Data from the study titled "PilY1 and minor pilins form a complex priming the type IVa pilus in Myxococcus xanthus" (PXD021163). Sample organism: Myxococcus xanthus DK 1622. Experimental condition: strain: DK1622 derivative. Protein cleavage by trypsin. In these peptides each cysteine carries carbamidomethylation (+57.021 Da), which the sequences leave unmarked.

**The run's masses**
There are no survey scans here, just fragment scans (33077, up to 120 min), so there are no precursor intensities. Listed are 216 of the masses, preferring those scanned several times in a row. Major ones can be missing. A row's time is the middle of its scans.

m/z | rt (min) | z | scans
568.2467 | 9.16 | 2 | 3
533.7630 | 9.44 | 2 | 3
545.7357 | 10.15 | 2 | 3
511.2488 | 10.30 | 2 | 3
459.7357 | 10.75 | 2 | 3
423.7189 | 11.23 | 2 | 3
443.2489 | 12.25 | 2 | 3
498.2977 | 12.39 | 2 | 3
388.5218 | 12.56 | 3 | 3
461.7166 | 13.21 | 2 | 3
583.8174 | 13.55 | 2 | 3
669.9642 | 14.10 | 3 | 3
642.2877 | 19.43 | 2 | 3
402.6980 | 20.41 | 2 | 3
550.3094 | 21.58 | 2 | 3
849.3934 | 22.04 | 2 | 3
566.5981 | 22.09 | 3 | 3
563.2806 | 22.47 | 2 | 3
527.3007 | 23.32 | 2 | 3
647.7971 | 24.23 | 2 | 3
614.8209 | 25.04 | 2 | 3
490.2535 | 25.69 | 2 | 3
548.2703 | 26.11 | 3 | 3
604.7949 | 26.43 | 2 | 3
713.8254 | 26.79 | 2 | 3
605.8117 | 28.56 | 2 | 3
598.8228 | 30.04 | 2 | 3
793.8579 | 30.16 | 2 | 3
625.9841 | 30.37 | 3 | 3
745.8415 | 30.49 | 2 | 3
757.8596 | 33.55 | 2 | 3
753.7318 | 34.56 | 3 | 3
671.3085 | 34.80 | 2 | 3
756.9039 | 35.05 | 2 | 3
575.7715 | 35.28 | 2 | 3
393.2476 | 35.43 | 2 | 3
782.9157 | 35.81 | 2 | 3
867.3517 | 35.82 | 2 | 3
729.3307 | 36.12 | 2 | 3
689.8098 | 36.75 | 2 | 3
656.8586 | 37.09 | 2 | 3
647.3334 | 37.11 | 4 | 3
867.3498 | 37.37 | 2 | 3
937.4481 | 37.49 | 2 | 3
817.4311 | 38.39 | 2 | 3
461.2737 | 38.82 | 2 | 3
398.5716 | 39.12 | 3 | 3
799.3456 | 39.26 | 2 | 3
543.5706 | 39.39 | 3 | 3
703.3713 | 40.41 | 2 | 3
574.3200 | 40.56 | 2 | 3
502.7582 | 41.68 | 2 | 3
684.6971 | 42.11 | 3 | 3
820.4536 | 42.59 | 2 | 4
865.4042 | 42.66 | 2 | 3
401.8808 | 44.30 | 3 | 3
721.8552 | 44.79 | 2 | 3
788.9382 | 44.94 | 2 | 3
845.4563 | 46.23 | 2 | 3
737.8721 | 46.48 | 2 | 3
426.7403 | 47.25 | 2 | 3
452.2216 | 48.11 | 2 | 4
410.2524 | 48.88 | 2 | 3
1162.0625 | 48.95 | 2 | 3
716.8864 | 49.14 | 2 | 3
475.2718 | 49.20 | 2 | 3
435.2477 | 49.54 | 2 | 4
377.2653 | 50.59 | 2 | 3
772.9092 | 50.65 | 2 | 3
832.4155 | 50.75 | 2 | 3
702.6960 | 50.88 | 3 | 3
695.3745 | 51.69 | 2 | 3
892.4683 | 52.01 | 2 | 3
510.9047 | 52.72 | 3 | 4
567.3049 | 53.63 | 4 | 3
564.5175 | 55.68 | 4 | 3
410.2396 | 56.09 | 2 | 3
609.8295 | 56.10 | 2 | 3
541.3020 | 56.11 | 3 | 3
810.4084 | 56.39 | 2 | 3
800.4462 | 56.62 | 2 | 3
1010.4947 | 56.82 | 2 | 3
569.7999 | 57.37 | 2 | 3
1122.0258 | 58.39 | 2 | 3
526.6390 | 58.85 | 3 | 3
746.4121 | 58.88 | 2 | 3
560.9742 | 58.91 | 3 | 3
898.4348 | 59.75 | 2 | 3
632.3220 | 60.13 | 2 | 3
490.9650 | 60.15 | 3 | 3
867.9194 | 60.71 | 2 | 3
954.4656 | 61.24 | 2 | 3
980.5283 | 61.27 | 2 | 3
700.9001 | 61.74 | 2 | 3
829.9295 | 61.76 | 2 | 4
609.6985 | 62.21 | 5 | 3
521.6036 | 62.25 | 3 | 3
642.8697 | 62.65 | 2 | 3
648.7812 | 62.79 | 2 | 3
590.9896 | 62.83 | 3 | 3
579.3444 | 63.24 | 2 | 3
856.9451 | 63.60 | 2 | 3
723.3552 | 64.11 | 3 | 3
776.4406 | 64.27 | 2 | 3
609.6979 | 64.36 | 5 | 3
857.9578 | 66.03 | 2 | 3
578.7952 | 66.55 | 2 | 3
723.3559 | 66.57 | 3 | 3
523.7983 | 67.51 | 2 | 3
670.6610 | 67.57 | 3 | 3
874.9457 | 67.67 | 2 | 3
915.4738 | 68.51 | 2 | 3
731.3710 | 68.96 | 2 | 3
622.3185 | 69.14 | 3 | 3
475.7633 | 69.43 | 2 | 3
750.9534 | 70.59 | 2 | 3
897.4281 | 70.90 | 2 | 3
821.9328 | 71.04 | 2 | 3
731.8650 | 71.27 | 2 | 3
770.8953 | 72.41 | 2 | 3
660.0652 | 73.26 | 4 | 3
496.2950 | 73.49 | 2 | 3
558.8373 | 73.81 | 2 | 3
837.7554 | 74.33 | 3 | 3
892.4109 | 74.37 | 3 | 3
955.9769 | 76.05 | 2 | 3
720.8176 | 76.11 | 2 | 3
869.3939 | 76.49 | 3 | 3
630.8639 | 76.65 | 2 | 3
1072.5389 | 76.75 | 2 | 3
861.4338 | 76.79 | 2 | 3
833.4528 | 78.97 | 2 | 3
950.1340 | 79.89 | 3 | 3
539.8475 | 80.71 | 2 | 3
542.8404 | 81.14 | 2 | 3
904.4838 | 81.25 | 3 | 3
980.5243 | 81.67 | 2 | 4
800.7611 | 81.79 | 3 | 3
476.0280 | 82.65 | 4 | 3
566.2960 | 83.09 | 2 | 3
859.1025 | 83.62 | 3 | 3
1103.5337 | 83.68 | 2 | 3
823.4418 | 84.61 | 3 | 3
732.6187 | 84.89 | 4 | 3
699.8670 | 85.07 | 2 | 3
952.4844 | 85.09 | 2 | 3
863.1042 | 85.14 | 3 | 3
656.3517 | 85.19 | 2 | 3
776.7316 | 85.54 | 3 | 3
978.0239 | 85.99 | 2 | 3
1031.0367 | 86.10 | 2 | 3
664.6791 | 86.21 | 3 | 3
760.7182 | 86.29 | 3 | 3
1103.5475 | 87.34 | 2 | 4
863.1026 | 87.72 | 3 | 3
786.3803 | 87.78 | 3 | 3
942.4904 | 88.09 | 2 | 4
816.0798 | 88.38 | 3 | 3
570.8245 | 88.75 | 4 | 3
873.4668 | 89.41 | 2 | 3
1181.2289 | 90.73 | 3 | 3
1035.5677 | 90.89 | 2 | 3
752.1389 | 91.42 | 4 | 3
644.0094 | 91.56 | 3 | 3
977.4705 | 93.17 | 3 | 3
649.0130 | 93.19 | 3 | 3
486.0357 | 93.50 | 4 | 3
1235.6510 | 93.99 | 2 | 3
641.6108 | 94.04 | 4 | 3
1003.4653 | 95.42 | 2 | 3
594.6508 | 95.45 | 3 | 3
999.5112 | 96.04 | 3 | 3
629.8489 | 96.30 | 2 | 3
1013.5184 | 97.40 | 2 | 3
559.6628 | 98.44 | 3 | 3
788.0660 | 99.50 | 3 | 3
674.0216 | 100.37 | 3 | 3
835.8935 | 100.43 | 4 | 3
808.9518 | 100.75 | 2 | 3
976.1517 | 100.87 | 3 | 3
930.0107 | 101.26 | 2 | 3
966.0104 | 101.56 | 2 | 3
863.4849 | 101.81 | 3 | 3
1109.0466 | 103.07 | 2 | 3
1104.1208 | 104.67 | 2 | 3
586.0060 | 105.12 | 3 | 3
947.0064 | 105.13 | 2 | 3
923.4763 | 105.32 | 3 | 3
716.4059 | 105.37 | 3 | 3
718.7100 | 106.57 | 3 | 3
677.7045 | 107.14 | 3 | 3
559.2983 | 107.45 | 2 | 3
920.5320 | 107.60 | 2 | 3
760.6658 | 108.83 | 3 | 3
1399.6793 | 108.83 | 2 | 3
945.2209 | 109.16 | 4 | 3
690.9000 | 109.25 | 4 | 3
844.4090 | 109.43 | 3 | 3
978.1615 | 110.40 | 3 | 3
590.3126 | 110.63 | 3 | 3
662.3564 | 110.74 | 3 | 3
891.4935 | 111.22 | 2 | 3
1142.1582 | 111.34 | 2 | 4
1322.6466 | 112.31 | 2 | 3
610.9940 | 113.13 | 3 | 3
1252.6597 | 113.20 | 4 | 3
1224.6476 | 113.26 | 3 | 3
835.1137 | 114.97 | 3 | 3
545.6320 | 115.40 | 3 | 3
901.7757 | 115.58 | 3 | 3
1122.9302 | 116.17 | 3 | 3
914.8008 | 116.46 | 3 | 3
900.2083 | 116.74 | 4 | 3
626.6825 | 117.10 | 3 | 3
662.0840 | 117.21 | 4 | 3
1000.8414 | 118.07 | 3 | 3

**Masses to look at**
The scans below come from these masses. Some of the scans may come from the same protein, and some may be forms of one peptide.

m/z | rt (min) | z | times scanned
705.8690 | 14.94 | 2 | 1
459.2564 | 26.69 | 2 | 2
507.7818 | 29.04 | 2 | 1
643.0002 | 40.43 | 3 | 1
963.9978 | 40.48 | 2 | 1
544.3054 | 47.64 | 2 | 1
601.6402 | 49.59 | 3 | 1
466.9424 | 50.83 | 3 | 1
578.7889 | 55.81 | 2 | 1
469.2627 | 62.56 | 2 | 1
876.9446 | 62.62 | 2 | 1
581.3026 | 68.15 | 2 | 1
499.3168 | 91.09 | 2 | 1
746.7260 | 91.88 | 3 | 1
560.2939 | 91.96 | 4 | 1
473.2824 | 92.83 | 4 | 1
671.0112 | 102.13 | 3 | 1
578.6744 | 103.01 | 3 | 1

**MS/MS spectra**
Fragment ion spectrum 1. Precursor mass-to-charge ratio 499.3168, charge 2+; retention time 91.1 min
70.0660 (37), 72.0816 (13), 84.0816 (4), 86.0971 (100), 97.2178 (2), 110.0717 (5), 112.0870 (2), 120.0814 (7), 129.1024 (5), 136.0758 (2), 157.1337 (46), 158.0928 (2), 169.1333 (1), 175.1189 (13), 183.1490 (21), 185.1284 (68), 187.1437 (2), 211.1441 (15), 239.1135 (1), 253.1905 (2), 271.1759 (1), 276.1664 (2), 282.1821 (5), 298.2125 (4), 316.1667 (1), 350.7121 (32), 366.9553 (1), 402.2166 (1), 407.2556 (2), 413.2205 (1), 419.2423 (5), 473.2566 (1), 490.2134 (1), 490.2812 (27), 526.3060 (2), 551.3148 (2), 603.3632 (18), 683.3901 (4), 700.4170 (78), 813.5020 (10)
Peptide: ALLPLAMLR
Estimated confidence: 99%
Identified fragments:
70.0660  immonium P
86.0971  immonium L/I
112.0870  immonium R-NH3
157.1337  a2
158.0928  y1-NH3
175.1189  y1
183.1490  internal LP-CO
185.1284  b2
211.1441  internal LP
271.1759  y2-NH3
282.1821  internal PLA
298.2125  b3
316.1667  internal LAM
350.7121  y6++
402.2166  y3-NH3
407.2556  y7++
413.2205  internal PLAM
419.2423  y3
473.2566  y4-NH3
490.2812  y4
526.3060  internal PLAML
603.3632  y5
683.3901  y6-NH3
700.4170  y6
813.5020  y7

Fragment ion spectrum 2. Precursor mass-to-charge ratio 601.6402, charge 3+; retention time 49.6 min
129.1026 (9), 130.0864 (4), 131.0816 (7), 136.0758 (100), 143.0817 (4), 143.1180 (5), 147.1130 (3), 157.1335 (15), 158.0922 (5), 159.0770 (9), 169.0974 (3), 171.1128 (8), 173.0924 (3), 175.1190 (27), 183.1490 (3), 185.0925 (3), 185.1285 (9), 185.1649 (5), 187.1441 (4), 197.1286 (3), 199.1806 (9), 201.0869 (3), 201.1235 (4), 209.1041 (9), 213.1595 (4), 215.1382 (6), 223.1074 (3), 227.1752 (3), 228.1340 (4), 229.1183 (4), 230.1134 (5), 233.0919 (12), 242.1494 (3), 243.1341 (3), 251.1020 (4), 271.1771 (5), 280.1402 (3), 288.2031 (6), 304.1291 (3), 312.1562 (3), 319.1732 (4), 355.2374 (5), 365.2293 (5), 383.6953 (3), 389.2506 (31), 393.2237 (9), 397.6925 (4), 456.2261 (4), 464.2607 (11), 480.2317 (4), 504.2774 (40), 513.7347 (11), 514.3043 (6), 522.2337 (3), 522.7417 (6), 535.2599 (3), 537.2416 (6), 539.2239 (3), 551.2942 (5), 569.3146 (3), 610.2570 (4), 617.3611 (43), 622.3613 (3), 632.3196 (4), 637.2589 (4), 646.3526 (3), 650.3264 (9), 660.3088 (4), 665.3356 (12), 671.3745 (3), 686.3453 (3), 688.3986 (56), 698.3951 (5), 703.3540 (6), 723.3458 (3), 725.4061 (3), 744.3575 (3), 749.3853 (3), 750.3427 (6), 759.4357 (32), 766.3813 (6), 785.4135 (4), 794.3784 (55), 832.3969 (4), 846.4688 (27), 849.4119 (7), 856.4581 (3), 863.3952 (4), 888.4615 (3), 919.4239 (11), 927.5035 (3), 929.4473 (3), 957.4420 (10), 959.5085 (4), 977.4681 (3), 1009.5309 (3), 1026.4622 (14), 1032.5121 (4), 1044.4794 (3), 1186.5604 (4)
Peptide: ALAHASGGEYSAALDTLR
Estimated confidence: 99%
Identified fragments:
131.0816  internal AS-CO
136.0758  immonium Y
143.0817  internal AA
157.1335  a2
158.0922  y1-NH3
159.0770  internal AS
175.1190  y1
185.1285  b2
187.1441  internal TL-CO
197.1286  internal TL-H2O
201.1235  internal LD-CO
209.1041  internal AH
215.1382  internal TL
223.1074  internal YS-CO
229.1183  internal LD
230.1134  internal SAA
233.0919  internal YS-H2O
251.1020  internal YS
271.1771  y2-NH3
280.1402  internal AHA
288.2031  y2
365.2293  a4
389.2506  y3
393.2237  b4
397.6925  b9++
464.2607  b5
504.2774  y4
513.7347  b11-H2O++
522.7417  b11++
551.2942  b6
617.3611  y5
650.3264  b14++
665.3356  b8
671.3745  y6-NH3
688.3986  y6
759.4357  y7
766.3813  a9
794.3784  b9
846.4688  y8
929.4473  a10
957.4420  b10
1009.5309  y9
1026.4622  b11-H2O
1044.4794  b11
Looks chimeric with: VAISEAEAAWR (2+, m/z 601.81): b2 171.1128, y5 632.3196, y6 703.3540, y7 832.3969, y8 919.4239, y9 1032.5121

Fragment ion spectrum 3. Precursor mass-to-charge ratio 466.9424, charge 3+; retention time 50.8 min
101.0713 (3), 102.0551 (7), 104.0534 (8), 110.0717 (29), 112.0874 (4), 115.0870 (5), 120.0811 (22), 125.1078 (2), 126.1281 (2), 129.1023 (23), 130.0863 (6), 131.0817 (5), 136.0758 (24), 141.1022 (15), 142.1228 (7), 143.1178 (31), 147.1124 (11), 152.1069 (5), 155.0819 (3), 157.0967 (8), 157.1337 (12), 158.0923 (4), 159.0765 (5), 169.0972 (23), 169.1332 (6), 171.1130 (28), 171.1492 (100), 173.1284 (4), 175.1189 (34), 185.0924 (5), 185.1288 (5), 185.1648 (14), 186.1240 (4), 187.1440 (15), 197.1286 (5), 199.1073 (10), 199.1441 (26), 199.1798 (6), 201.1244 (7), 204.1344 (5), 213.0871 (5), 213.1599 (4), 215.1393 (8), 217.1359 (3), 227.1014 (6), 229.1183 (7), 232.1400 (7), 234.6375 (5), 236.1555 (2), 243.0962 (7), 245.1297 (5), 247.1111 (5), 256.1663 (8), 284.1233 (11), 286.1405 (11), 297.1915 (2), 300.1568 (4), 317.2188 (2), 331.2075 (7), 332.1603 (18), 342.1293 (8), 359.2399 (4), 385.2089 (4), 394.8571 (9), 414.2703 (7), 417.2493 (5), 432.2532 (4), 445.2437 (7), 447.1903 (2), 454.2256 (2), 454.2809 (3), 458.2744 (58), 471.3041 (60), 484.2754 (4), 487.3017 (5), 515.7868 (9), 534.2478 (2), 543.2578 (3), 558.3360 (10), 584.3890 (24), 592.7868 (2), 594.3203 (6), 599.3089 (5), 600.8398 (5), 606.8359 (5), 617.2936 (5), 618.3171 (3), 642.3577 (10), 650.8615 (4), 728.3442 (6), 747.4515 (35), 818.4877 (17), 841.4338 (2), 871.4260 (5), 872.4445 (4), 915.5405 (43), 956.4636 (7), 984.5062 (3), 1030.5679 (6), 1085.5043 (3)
Peptide: VVGLDPAYLPAKR
Estimated confidence: 99%
Identified fragments:
112.0874  immonium R-NH3
129.1023  internal VG-CO
136.0758  immonium Y
141.1022  internal PA-CO
143.1178  internal GL-CO
157.0967  internal VG
158.0923  y1-NH3
169.0972  internal PA
171.1130  internal GL
171.1492  a2
175.1189  y1
185.0924  internal DP-CO
199.1441  b2
201.1244  internal LD-CO
213.0871  internal DP
229.1183  internal LD
236.1555  y4++
256.1663  b3
284.1233  internal DPA
286.1405  internal GLD
297.1915  internal PAK
332.1603  internal PAY
385.2089  internal VGLD
445.2437  internal PAYL
447.1903  internal DPAY
454.2809  y4-NH3
458.2744  y8++
471.3041  y4
484.2754  b5
515.7868  y9++
584.3890  y5
600.8398  y11++
747.4515  y6
818.4877  y7
915.5405  y8
1030.5679  y9
Looks chimeric with: LTPEDLEMHVGR (3+, m/z 466.24): b2 215.1393, y2 232.1400, y3 331.2075, y5 599.3089, y7 841.4338, y8 956.4636, y9 1085.5043

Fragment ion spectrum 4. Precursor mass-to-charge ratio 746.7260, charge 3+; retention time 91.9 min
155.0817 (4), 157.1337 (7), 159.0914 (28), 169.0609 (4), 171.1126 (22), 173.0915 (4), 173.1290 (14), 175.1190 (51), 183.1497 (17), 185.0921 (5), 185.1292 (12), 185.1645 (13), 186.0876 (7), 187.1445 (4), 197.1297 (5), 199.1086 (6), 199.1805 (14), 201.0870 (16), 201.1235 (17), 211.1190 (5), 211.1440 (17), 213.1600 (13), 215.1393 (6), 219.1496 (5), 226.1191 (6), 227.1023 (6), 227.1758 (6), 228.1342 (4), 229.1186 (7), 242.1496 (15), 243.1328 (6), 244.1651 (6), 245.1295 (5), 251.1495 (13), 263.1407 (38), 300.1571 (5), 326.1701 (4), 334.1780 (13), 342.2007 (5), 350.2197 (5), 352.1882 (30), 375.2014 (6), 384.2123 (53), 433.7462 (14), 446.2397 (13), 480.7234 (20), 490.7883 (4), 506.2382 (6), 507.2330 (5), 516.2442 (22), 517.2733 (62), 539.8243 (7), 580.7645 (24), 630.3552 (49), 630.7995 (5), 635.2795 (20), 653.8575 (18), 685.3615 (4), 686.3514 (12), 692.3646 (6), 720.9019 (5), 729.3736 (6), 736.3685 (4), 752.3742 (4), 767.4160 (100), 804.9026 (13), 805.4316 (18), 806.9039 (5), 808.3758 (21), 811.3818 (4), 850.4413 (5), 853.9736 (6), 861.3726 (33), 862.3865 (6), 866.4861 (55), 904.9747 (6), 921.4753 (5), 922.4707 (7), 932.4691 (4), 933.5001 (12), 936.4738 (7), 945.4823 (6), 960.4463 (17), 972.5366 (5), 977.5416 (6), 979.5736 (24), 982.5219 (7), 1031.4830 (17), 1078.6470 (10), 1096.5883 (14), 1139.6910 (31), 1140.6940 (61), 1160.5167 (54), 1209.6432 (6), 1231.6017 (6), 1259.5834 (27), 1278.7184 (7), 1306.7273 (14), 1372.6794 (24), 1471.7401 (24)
Peptide: ARYDEPEVAEVLVHLAAAER
Estimated confidence: 99%
Identified fragments:
157.1337  internal LA-CO
171.1126  internal VA
173.0915  internal AE-CO
175.1190  y1
185.1292  internal LA
185.1645  internal VL-CO
199.1086  internal EP-CO
201.0870  internal AE
201.1235  internal EV-CO
211.1190  b2-NH3
213.1600  internal VL
227.1023  internal EP
229.1186  internal EV
251.1495  internal HL
300.1571  internal EVA
326.1701  internal PEV
342.2007  internal EVL
350.2197  internal LVH
375.2014  y3
384.2123  y7++
433.7462  y8++
446.2397  y4
480.7234  b8++
506.2382  b4
507.2330  b9-H2O++
516.2442  b9++
517.2733  y5
539.8243  y10++
580.7645  b10++
630.3552  y6
635.2795  b5
736.3685  b13++
767.4160  y7
804.9026  b14++
861.3726  b7
866.4861  y8
932.4691  b17++
960.4463  b8
979.5736  y9
1031.4830  b9
1078.6470  y10
1160.5167  b10
1231.6017  a11
1259.5834  b11
1278.7184  y12
1372.6794  b12
1471.7401  b13

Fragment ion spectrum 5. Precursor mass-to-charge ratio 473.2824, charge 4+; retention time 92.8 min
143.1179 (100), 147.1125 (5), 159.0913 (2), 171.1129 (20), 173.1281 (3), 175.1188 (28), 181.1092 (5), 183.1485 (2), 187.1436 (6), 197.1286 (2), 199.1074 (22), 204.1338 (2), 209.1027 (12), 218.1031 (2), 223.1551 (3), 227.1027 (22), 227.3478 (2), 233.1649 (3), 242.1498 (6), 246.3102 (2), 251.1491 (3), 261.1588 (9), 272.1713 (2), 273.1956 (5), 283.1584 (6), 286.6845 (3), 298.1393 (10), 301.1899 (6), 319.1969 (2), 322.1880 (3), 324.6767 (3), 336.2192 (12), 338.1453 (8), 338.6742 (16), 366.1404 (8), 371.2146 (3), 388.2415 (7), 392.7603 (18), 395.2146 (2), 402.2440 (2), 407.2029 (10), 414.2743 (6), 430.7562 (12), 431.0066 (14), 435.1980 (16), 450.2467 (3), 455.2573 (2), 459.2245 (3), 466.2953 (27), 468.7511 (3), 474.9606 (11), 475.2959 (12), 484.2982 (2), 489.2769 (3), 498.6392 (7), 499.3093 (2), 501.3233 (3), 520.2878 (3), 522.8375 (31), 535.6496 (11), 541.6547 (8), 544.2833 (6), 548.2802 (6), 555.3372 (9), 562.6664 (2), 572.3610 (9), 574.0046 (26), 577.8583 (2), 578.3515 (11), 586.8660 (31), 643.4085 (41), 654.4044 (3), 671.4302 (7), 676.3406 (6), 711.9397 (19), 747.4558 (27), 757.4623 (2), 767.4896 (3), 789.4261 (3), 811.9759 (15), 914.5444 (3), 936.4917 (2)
Peptide: GLPEAHLQLFLVALGRR
Estimated confidence: 99%
Identified fragments:
143.1179  a2
171.1129  b2
175.1188  y1
181.1092  internal AH-CO
199.1074  internal PE-CO
209.1027  internal AH
223.1551  internal HL-CO
227.1027  internal PE
233.1649  internal LF-CO
242.1498  internal LQ
251.1491  internal HL
261.1588  internal LF
286.6845  y5++
298.1393  internal PEA
322.1880  internal AHL
336.2192  y6++
338.1453  internal EAH
371.2146  y3-NH3
388.2415  y3
392.7603  y7++
430.7562  y15++++
431.0066  y15++++ isotope
435.1980  internal PEAH
450.2467  internal AHLQ
466.2953  y8++
474.9606  y12+++
475.2959  y12+++ isotope
484.2982  y4-NH3
498.6392  y13+++
501.3233  y4
522.8375  y9++
541.6547  y14+++
548.2802  internal PEAHL
555.3372  y5-NH3
572.3610  y5
574.0046  y15+++
578.3515  y10-NH3++
586.8660  y10++
643.4085  y11++
654.4044  y6-NH3
671.4302  y6
676.3406  internal PEAHLQ
711.9397  y12++
747.4558  y13++
767.4896  y7-NH3
811.9759  y14++

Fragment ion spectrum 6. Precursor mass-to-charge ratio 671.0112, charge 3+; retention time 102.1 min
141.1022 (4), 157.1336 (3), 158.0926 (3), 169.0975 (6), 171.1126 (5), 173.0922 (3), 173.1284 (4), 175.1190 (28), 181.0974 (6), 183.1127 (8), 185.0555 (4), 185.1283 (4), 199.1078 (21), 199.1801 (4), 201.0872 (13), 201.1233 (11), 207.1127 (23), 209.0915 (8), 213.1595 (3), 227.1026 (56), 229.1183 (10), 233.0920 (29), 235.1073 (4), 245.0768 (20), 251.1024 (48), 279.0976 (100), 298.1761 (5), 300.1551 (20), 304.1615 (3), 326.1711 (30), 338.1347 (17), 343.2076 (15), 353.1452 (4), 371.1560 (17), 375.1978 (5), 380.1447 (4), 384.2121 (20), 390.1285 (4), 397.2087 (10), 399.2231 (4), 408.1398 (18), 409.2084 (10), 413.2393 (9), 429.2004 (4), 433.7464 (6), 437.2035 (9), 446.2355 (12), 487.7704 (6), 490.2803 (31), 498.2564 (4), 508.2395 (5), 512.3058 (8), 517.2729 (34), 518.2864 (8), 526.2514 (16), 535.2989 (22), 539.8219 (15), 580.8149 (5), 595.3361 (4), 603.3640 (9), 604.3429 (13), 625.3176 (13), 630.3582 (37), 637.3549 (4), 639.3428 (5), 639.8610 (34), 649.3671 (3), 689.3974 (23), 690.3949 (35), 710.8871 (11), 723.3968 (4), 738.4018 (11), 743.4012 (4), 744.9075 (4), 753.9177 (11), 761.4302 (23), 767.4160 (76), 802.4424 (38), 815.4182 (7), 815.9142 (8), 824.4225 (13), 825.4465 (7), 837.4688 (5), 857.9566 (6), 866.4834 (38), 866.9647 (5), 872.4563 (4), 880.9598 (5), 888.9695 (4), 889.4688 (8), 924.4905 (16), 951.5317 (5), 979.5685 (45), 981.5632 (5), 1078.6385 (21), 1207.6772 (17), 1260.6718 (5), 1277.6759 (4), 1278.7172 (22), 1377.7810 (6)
Compared with scan 4, this peptide measures about 227.14 Da lighter. Shared peaks include scan 4's y7, y7++, y8, y8++, y9, y10, y10++ and y12. Moved by the same mass: scan 4's b4 to 279.0976 (b2 here), b5 to 408.1398 (b3 here).
Peptide: YDEPEVAEVLVHLAAAER
Estimated confidence: 99%
Identified fragments:
157.1336  internal LA-CO
158.0926  y1-NH3
171.1126  internal VA
173.0922  internal AE-CO
175.1190  y1
185.1283  internal LA
199.1078  internal EP-CO
201.0872  internal AE
201.1233  internal EV-CO
209.0915  internal EP-H2O
213.1595  internal VL
227.1026  internal EP
229.1183  internal EV
245.0768  internal DE
251.1024  a2
279.0976  b2
300.1551  internal EVA
304.1615  y2
326.1711  internal PEV
375.1978  y3
380.1447  a3
384.2121  y7++
390.1285  b3-H2O
397.2087  internal PEVA
399.2231  internal VAEV
408.1398  b3
413.2393  internal AEVL
429.2004  internal EVAE
433.7464  y8++
446.2355  y4
517.2729  y5
526.2514  internal PEVAE
535.2989  y15+++
539.8219  y10++
595.3361  y11-H2O++
604.3429  y11++
625.3176  internal PEVAEV
630.3582  y6
639.8610  y12++
689.3974  y13++
744.9075  y14-H2O++
753.9177  y14++
767.4160  y7
802.4424  y15++
857.9566  y16-H2O++
866.4834  y8
866.9647  y16++
979.5685  y9
1078.6385  y10
1207.6772  y11
1278.7172  y12
1377.7810  y13
Looks chimeric with: QNKEFIKELFPASDIYASLFPAR (4+, m/z 671.86): y3 343.2076, y4 490.2803, y5 603.3640, y6 690.3949, y7 761.4302, y8 924.4905

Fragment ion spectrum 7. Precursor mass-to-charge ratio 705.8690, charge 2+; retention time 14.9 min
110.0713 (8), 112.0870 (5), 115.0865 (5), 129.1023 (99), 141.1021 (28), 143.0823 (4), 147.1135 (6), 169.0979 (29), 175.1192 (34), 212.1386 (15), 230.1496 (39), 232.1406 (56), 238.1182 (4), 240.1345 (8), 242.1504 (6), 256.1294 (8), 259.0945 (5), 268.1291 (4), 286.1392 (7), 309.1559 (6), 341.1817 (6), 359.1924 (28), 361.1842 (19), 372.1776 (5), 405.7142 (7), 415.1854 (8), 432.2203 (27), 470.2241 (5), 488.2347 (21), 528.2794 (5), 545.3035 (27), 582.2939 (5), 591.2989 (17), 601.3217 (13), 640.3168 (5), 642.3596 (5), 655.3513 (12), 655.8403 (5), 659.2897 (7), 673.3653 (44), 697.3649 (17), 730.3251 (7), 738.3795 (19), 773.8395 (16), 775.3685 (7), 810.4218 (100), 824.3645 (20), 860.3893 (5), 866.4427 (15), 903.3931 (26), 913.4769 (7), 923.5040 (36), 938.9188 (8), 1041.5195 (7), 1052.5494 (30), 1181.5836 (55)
Peptide: TKEEIHQLAEGR
Estimated confidence: 99%
Identified fragments:
110.0713  immonium H
112.0870  immonium R-NH3
175.1192  y1
212.1386  b2-H2O
230.1496  b2
232.1406  y2
242.1504  internal QL
259.0945  internal EE
341.1817  b3-H2O
359.1924  b3
361.1842  y3
372.1776  internal EEI
405.7142  y7++
432.2203  y4
470.2241  b4-H2O
488.2347  b4
528.2794  y5-NH3
545.3035  y5
582.2939  y10-H2O++
591.2989  y10++
601.3217  b5
655.3513  y11++
673.3653  y6
697.3649  precursor-NH3++
738.3795  b6
810.4218  y7
866.4427  b7
923.5040  y8
1052.5494  y9
1181.5836  y10

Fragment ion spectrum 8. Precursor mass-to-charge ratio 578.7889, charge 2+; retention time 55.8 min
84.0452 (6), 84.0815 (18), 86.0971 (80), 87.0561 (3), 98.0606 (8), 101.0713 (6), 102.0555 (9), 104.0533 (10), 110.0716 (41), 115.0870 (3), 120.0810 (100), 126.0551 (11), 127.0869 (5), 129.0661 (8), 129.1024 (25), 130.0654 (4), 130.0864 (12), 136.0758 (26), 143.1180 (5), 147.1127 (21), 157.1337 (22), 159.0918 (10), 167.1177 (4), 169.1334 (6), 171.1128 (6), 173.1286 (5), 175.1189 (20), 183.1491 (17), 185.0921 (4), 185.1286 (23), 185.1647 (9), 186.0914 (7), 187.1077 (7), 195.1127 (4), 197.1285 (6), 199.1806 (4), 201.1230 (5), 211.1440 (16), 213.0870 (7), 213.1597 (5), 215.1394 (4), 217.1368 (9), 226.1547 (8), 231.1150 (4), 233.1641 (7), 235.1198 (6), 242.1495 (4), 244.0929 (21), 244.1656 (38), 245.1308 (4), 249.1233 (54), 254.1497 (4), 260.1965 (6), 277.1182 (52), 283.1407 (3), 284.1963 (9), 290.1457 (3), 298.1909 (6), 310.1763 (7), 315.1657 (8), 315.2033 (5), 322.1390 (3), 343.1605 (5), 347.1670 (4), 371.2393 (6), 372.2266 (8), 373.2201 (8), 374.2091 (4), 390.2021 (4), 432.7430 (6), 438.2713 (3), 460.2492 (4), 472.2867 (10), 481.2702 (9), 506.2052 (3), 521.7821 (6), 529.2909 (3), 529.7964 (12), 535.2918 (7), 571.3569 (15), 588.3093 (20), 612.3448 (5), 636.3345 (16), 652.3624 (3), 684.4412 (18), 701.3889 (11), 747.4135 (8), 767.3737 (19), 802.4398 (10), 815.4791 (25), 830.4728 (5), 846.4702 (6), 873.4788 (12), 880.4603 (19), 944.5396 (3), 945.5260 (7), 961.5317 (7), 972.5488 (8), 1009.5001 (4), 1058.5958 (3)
Peptide: FEIMTYGAPK
Estimated confidence: 99%
Identified fragments:
84.0452  immonium E-H2O
84.0815  immonium K-NH3
86.0971  immonium L/I
102.0555  immonium E
104.0533  immonium M
120.0810  immonium F
129.1024  y1-H2O
130.0864  y1-NH3
136.0758  immonium Y
147.1127  y1
217.1368  internal IM-CO
226.1547  y2-H2O
244.1656  y2
245.1308  internal IM
249.1233  a2
277.1182  b2
315.2033  y3
322.1390  internal TYG
372.2266  y4
390.2021  b3
535.2918  y5
636.3345  y6
767.3737  y7
880.4603  y8
1009.5001  y9
Looks chimeric with: GADVMLVTPVR (2+, m/z 579.32): b2 129.0661, y1 175.1189, b3 244.0929, b4 343.1605, y3 371.2393, y4 472.2867, y5 571.3569, y6 684.4412, y7 815.4791

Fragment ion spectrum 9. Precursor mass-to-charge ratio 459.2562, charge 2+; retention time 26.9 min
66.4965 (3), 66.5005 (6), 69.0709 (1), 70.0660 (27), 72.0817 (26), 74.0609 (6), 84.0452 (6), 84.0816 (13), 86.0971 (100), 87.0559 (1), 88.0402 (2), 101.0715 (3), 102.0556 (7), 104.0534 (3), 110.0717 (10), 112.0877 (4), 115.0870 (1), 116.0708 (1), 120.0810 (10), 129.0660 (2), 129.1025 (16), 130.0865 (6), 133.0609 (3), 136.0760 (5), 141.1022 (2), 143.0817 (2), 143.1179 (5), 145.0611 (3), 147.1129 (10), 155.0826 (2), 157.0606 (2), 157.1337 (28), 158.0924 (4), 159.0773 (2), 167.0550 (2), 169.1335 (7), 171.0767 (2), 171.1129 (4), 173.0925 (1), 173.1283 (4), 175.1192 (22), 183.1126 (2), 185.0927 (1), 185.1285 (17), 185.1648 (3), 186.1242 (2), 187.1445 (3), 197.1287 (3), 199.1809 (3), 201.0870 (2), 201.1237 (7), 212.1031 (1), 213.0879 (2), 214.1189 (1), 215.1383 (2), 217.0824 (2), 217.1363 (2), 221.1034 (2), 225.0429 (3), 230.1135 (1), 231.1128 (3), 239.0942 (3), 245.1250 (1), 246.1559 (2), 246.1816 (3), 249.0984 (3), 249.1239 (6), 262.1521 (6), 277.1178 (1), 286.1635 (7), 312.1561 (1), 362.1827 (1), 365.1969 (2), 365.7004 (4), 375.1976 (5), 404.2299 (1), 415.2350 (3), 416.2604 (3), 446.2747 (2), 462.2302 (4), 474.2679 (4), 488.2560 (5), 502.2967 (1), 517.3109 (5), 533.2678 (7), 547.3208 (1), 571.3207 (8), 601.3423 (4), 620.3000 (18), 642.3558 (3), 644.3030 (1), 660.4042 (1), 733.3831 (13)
Peptide: ALLSAAESR
Estimated confidence: 99%
Identified fragments:
84.0452  immonium E-H2O
86.0971  immonium L/I
102.0556  immonium E
112.0877  immonium R-NH3
157.1337  a2
158.0924  y1-NH3
175.1192  y1
185.1285  b2
212.1031  internal SAA-H2O
230.1135  internal SAA
245.1250  y2-NH3
262.1521  y2
462.2302  y4
533.2678  y5
620.3000  y6
733.3831  y7
Looks chimeric with: EFAPVAER (2+, m/z 459.74): b2 277.1178, y3 375.1976, y4 474.2679, y5 571.3207, y6 642.3558

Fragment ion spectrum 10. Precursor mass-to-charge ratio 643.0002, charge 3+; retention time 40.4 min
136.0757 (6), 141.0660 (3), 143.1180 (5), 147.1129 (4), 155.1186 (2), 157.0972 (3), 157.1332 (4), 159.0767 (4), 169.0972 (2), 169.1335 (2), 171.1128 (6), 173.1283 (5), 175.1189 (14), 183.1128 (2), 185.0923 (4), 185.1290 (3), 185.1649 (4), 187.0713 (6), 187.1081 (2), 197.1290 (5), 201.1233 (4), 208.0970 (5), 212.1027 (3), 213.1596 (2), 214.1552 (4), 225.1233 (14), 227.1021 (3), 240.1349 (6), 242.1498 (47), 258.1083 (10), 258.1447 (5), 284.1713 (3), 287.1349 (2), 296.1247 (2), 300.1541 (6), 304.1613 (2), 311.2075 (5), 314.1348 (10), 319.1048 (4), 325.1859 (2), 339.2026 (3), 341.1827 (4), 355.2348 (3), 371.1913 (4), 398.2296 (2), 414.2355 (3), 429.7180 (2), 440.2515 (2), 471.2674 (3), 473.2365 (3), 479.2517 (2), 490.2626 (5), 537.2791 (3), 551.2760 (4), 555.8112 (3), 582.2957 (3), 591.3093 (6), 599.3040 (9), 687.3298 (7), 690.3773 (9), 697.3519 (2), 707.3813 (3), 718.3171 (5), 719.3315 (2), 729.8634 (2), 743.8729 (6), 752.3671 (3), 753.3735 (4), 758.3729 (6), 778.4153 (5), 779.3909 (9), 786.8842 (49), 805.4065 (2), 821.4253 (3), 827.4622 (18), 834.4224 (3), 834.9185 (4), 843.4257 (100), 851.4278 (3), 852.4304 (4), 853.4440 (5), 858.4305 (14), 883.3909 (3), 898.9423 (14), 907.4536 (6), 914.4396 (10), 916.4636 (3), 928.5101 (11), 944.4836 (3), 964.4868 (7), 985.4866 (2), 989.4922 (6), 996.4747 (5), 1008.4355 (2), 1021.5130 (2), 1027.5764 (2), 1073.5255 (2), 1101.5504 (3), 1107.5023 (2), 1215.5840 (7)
Peptide: LQLGGSRPEPSDVTSVER
Estimated confidence: 99%
Identified fragments:
143.1180  internal LG-CO
157.0972  internal PS-CO
169.0972  internal SV-H2O
171.1128  internal LG
173.1283  internal VT-CO
175.1189  y1
183.1128  internal VT-H2O
185.0923  internal PS
187.1081  internal SV
201.1233  internal VT
214.1552  a2
225.1233  b2-NH3
227.1021  internal PE
242.1498  b2
287.1349  y2-NH3
296.1247  internal EPS-H2O
304.1613  y2
314.1348  internal EPS
355.2348  b3
473.2365  y4-NH3
490.2626  y4
591.3093  y5
690.3773  y6
729.8634  y13++
758.3729  y14++
786.8842  y15++
805.4065  y7
834.4224  y16-H2O++
834.9185  y16-NH3++
843.4257  y16++
898.9423  y17-NH3++
907.4536  y17++
989.4922  y9
1215.5840  y11

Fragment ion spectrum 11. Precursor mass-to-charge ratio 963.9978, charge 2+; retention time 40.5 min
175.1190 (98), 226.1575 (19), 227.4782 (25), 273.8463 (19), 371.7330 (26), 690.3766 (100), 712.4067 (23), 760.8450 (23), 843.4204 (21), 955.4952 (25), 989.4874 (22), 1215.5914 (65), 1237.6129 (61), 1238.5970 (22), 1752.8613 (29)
Same neutral mass as scan 10, in a different charge state and at about the same time. Recurring here: scan 10's y1, y6, y9, y11 and y16++.
Peptide: LQLGGSRPEPSDVTSVER
Estimated confidence: 90%
Identified fragments:
175.1190  y1
690.3766  y6
712.4067  b7
843.4204  y16++
955.4952  precursor-NH3++
989.4874  y9
1215.5914  y11
1237.6129  b12
1752.8613  b17

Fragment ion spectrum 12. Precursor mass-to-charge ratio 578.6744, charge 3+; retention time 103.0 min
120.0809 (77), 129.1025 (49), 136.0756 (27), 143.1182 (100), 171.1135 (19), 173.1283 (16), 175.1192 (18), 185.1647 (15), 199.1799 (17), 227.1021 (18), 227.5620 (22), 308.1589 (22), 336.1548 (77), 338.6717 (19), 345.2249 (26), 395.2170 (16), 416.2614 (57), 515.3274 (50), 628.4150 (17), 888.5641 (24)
Relative to scan 5, the neutral mass is about 156.10 Da lighter. The peaks in common include scan 5's b2 and y1. Moved by the same mass: scan 5's y4 to 345.2249 (y3 here), y5 to 416.2614 (y4 here), y6 to 515.3274 (y5 here).
Peptide: GLPEAHLQLFLVALGR
Estimated confidence: 90%
Identified fragments:
120.0809  immonium F
143.1182  a2
171.1135  b2
175.1192  y1
227.1021  internal PE
345.2249  y3
416.2614  y4
515.3274  y5
628.4150  y6
888.5641  y8

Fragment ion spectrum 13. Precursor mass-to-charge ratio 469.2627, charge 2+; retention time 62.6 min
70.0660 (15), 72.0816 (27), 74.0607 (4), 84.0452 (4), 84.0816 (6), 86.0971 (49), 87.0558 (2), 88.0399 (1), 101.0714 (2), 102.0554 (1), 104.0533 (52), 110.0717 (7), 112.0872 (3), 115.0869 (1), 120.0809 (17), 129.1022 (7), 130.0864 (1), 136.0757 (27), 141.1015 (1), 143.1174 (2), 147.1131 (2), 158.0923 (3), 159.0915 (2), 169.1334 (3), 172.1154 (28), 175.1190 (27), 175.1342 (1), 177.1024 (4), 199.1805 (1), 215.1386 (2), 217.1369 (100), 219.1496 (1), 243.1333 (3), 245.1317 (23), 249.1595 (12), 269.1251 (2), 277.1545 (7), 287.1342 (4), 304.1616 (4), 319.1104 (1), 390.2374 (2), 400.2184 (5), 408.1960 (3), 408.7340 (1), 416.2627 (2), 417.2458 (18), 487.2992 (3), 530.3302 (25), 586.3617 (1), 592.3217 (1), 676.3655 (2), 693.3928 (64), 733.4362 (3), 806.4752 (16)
Peptide: MLYLLER
Estimated confidence: 99%
Identified fragments:
84.0452  immonium E-H2O
86.0971  immonium L/I
102.0554  immonium E
104.0533  immonium M
112.0872  immonium R-NH3
136.0757  immonium Y
158.0923  y1-NH3
175.1190  y1
215.1386  internal LE-CO
217.1369  a2
243.1333  internal LE
245.1317  b2
249.1595  internal LY-CO
277.1545  internal LY
287.1342  y2-NH3
304.1616  y2
390.2374  internal LYL
400.2184  y3-NH3
408.1960  b3
417.2458  y3
530.3302  y4
676.3655  y5-NH3
693.3928  y5
806.4752  y6

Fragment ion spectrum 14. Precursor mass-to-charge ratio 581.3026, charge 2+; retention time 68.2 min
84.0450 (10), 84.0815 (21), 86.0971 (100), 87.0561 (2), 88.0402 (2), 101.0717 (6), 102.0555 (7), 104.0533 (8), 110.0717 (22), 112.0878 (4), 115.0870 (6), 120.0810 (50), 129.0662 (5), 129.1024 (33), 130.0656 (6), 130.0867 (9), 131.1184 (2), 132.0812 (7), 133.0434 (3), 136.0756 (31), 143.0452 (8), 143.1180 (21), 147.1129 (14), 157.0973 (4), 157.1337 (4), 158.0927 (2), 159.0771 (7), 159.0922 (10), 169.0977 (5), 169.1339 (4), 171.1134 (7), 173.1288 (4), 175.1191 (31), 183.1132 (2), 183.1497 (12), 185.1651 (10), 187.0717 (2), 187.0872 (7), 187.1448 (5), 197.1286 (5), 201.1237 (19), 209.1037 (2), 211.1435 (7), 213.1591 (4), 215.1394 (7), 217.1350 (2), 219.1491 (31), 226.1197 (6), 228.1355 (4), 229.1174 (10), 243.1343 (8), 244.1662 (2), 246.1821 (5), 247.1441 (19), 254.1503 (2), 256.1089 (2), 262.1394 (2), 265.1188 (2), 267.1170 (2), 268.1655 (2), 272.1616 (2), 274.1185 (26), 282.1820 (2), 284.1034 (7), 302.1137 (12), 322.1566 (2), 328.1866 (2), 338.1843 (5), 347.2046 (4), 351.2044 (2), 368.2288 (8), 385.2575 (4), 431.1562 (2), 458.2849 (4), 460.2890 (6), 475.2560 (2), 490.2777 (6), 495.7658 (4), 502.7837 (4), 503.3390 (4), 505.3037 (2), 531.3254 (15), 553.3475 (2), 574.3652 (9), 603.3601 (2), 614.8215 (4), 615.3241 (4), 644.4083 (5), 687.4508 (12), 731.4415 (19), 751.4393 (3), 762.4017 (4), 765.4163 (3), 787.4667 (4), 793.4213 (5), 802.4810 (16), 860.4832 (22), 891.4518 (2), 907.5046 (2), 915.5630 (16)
Peptide: DWESLALTAR
Estimated confidence: 90%
Identified fragments:
84.0450  immonium E-H2O
86.0971  immonium L/I
88.0402  a1
102.0555  immonium E
112.0878  immonium R-NH3
158.0927  y1-NH3
159.0922  immonium W
175.1191  y1
254.1503  internal SLA-H2O
272.1616  internal SLA
274.1185  a2
284.1034  b2-H2O
302.1137  b2
347.2046  y3
431.1562  b3
460.2890  y4
531.3254  y5
644.4083  y6
731.4415  y7
860.4832  y8
Looks chimeric with: FVIDLASLRK (2+, m/z 581.35): y1 147.1129, b2 247.1441, b4 475.2560, y5 574.3652, y6 687.4508, y7 802.4810, y8 915.5630

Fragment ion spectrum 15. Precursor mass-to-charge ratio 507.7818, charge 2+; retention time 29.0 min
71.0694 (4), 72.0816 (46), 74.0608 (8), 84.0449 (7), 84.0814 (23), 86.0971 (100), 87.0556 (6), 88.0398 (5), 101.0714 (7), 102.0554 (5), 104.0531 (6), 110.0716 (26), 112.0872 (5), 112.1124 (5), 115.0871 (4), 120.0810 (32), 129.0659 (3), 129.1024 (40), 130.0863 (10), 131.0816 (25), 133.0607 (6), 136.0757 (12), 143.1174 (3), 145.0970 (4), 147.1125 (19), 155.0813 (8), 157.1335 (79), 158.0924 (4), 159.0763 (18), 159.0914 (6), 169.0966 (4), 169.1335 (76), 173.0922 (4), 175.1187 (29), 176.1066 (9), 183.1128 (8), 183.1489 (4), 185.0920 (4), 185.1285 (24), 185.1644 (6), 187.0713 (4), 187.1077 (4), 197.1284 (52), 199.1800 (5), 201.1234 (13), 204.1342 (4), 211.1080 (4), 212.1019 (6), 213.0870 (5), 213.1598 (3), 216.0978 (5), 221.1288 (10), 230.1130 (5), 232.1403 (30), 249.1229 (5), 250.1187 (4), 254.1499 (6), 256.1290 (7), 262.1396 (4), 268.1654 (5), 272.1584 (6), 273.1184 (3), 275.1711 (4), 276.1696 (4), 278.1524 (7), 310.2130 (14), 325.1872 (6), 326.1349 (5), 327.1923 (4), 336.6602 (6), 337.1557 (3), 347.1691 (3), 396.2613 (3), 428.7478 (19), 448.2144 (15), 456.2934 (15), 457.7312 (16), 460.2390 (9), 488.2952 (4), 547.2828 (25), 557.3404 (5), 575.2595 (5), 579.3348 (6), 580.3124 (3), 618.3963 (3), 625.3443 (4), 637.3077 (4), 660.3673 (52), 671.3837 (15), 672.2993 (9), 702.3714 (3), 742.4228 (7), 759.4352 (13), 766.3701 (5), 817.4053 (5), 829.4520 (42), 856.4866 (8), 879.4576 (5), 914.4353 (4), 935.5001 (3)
Peptide: SAPVLVTDGR
Estimated confidence: 99%
Identified fragments:
72.0816  immonium V
74.0608  immonium T
86.0971  immonium L/I
88.0398  immonium D
112.0872  immonium R-NH3
131.0816  a2
158.0924  y1-NH3
159.0763  b2
175.1187  y1
232.1403  y2
256.1290  b3
268.1654  internal APV
310.2130  internal PVL
347.1691  y3
428.7478  y8++
448.2144  y4
547.2828  y5
660.3673  y6
759.4352  y7
856.4866  y8

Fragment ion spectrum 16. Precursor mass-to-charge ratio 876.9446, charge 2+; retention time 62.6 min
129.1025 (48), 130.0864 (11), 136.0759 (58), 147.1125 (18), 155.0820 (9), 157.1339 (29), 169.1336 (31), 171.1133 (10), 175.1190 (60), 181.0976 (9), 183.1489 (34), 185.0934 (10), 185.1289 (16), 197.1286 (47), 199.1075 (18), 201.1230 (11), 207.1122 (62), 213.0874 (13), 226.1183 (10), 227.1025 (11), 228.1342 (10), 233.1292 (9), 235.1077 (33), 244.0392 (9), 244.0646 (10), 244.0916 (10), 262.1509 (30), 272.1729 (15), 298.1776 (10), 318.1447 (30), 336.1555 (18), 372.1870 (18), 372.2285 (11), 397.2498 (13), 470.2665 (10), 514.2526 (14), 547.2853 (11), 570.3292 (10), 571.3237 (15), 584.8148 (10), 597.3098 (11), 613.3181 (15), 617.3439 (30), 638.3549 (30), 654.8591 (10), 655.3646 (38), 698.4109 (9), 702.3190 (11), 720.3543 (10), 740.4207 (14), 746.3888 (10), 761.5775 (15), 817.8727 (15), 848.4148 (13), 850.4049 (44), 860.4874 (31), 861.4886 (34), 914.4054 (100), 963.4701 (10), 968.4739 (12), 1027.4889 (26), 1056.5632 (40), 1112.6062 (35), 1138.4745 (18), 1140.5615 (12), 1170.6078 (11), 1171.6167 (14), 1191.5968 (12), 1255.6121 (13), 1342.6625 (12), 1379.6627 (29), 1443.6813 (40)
Peptide: VPISTDIIPDM[Oxidation]GPEPR
Estimated confidence: 99%
Identified fragments:
169.1336  a2
175.1190  y1
197.1286  b2
272.1729  y2
298.1776  internal PIS
397.2498  b4
514.2526  y9++
613.3181  b6
702.3190  y6
850.4049  y8-CH4SO
914.4054  y8
1027.4889  y9
1140.5615  y10
1191.5968  y11-CH4SO
1255.6121  b12
1443.6813  y13

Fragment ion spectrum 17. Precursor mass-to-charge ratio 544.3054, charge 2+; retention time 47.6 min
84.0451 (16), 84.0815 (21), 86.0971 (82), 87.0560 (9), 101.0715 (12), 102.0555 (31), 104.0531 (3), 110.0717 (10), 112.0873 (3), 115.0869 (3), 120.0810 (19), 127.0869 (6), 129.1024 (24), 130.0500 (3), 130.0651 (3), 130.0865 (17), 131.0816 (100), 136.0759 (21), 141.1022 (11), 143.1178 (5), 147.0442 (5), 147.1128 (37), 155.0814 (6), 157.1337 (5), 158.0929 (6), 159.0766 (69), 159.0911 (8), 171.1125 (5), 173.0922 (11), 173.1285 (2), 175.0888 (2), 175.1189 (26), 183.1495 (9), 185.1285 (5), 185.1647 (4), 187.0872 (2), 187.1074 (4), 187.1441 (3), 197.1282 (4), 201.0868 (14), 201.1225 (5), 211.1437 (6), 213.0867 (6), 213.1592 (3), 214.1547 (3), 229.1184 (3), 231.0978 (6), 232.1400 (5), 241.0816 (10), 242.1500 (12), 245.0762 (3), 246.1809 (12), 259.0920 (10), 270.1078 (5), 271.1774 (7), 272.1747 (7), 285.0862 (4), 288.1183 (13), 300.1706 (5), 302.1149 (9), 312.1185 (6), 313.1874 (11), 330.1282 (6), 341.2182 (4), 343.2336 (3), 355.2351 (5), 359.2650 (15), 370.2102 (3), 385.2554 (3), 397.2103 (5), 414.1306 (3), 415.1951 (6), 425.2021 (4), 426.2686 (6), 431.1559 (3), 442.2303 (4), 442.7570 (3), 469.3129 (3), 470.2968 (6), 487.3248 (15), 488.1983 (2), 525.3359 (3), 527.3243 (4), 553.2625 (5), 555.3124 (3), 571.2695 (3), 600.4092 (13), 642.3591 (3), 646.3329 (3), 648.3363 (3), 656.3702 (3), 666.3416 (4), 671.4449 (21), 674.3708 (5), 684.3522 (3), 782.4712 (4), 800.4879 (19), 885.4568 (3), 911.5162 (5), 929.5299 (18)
Peptide: SAEEALQLVK
Estimated confidence: 99%
Identified fragments:
84.0451  immonium E-H2O
84.0815  immonium K-NH3
86.0971  immonium L/I
101.0715  immonium Q
102.0555  immonium E
129.1024  y1-H2O
130.0865  y1-NH3
131.0816  a2
147.1128  y1
157.1337  internal AL-CO
159.0766  b2
173.0922  internal AE-CO
185.1285  internal AL
185.1647  internal LV-CO
201.0868  internal AE
213.1592  internal LV
214.1547  internal LQ-CO
231.0978  internal EE-CO
241.0816  internal EE-H2O
242.1500  internal LQ
246.1809  y2
259.0920  internal EE
270.1078  b3-H2O
288.1183  b3
312.1185  internal AEE-H2O
313.1874  internal ALQ
330.1282  internal AEE
341.2182  internal QLV
355.2351  internal LQL
359.2650  y3
426.2686  internal ALQL
442.2303  internal EALQ
469.3129  y4-H2O
470.2968  y4-NH3
487.3248  y4
488.1983  b5
600.4092  y5
671.4449  y6
782.4712  y7-H2O
800.4879  y7
911.5162  y8-H2O
929.5299  y8

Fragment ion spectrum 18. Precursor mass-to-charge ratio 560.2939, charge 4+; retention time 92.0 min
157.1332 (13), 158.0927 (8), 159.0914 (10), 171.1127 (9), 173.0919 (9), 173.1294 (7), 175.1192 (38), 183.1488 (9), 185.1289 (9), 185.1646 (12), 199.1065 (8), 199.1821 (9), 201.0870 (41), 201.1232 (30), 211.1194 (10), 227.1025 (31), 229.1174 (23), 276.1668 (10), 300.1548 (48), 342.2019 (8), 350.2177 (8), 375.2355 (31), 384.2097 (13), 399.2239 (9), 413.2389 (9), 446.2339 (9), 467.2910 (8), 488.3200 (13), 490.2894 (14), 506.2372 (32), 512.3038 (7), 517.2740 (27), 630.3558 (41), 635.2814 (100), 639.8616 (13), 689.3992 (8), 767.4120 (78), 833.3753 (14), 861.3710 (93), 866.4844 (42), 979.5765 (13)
Same neutral mass as scan 4, in a different charge state and at about the same time. Recurring here: that scan's y1, y4, y5, y6, y7, y7++, y8 and y9.
Peptide: ARYDEPEVAEVLVHLAAAER
Estimated confidence: 99%
Identified fragments:
157.1332  internal LA-CO
158.0927  y1-NH3
171.1127  internal VA
173.0919  internal AE-CO
175.1192  y1
185.1289  internal LA
199.1065  internal EP-CO
201.0870  internal AE
201.1232  internal EV-CO
211.1194  b2-NH3
227.1025  internal EP
229.1174  internal EV
300.1548  internal EVA
342.2019  internal EVL
350.2177  internal LVH
384.2097  y7++
399.2239  internal VAEV
413.2389  internal AEVL
446.2339  y4
490.2894  y9++
506.2372  b4
517.2740  y5
630.3558  y6
635.2814  b5
639.8616  y12++
689.3992  y13++
767.4120  y7
833.3753  a7
861.3710  b7
866.4844  y8
979.5765  y9

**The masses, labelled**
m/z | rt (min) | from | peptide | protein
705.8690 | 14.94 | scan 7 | TKEEIHQLAEGR | sppA
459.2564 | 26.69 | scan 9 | ALLSAAESR | Adventurous gliding motility protein (Q1D897)
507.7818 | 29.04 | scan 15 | SAPVLVTDGR | Adventurous gliding motility protein (Q1D897)
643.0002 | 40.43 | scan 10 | LQLGGSRPEPSDVTSVER | sppA
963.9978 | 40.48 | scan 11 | LQLGGSRPEPSDVTSVER | sppA
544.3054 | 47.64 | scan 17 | SAEEALQLVK | Adventurous gliding motility protein (Q1D897)
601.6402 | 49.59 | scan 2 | ALAHASGGEYSAALDTLR | Adventurous gliding motility protein (Q1D897)
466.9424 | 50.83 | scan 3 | VVGLDPAYLPAKR | Adventurous gliding motility protein (Q1D897)
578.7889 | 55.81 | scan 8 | FEIMTYGAPK | sppA
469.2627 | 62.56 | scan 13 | MLYLLER | Adventurous gliding motility protein (Q1D897)
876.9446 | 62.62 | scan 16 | VPISTDIIPDM[Oxidation]GPEPR | Adventurous gliding motility protein (Q1D897)
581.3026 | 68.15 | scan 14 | DWESLALTAR | Adventurous gliding motility protein (Q1D897)
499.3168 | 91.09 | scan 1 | ALLPLAMLR | Adventurous gliding motility protein (Q1D897)
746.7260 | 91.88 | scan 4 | ARYDEPEVAEVLVHLAAAER | Adventurous gliding motility protein (Q1D897)
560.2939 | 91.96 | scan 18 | ARYDEPEVAEVLVHLAAAER | Adventurous gliding motility protein (Q1D897)
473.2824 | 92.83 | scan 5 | GLPEAHLQLFLVALGRR | Adventurous gliding motility protein (Q1D897)
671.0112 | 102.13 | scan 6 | YDEPEVAEVLVHLAAAER | Adventurous gliding motility protein (Q1D897)
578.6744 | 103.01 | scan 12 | GLPEAHLQLFLVALGR | Adventurous gliding motility protein (Q1D897)

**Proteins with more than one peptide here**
- Scans 1, 2, 3, 4, 5, 6, 9, 12, 13, 14, 15, 16, 17 and 18: 13 peptides of Adventurous gliding motility protein (MXAN_2915, Q1D897). These scans cover residues 259-274, 294-303, 437-445, 529-546, 555-564, 592-600, 622-641, 652-678 and 927-946 of its 946 residues.
- Scans 7, 8, 10 and 11: 3 peptides of Signal peptide peptidase SppA (sppA, Q1D5T3). These scans cover residues 70-87, 486-497 and 535-544 of its 605 residues.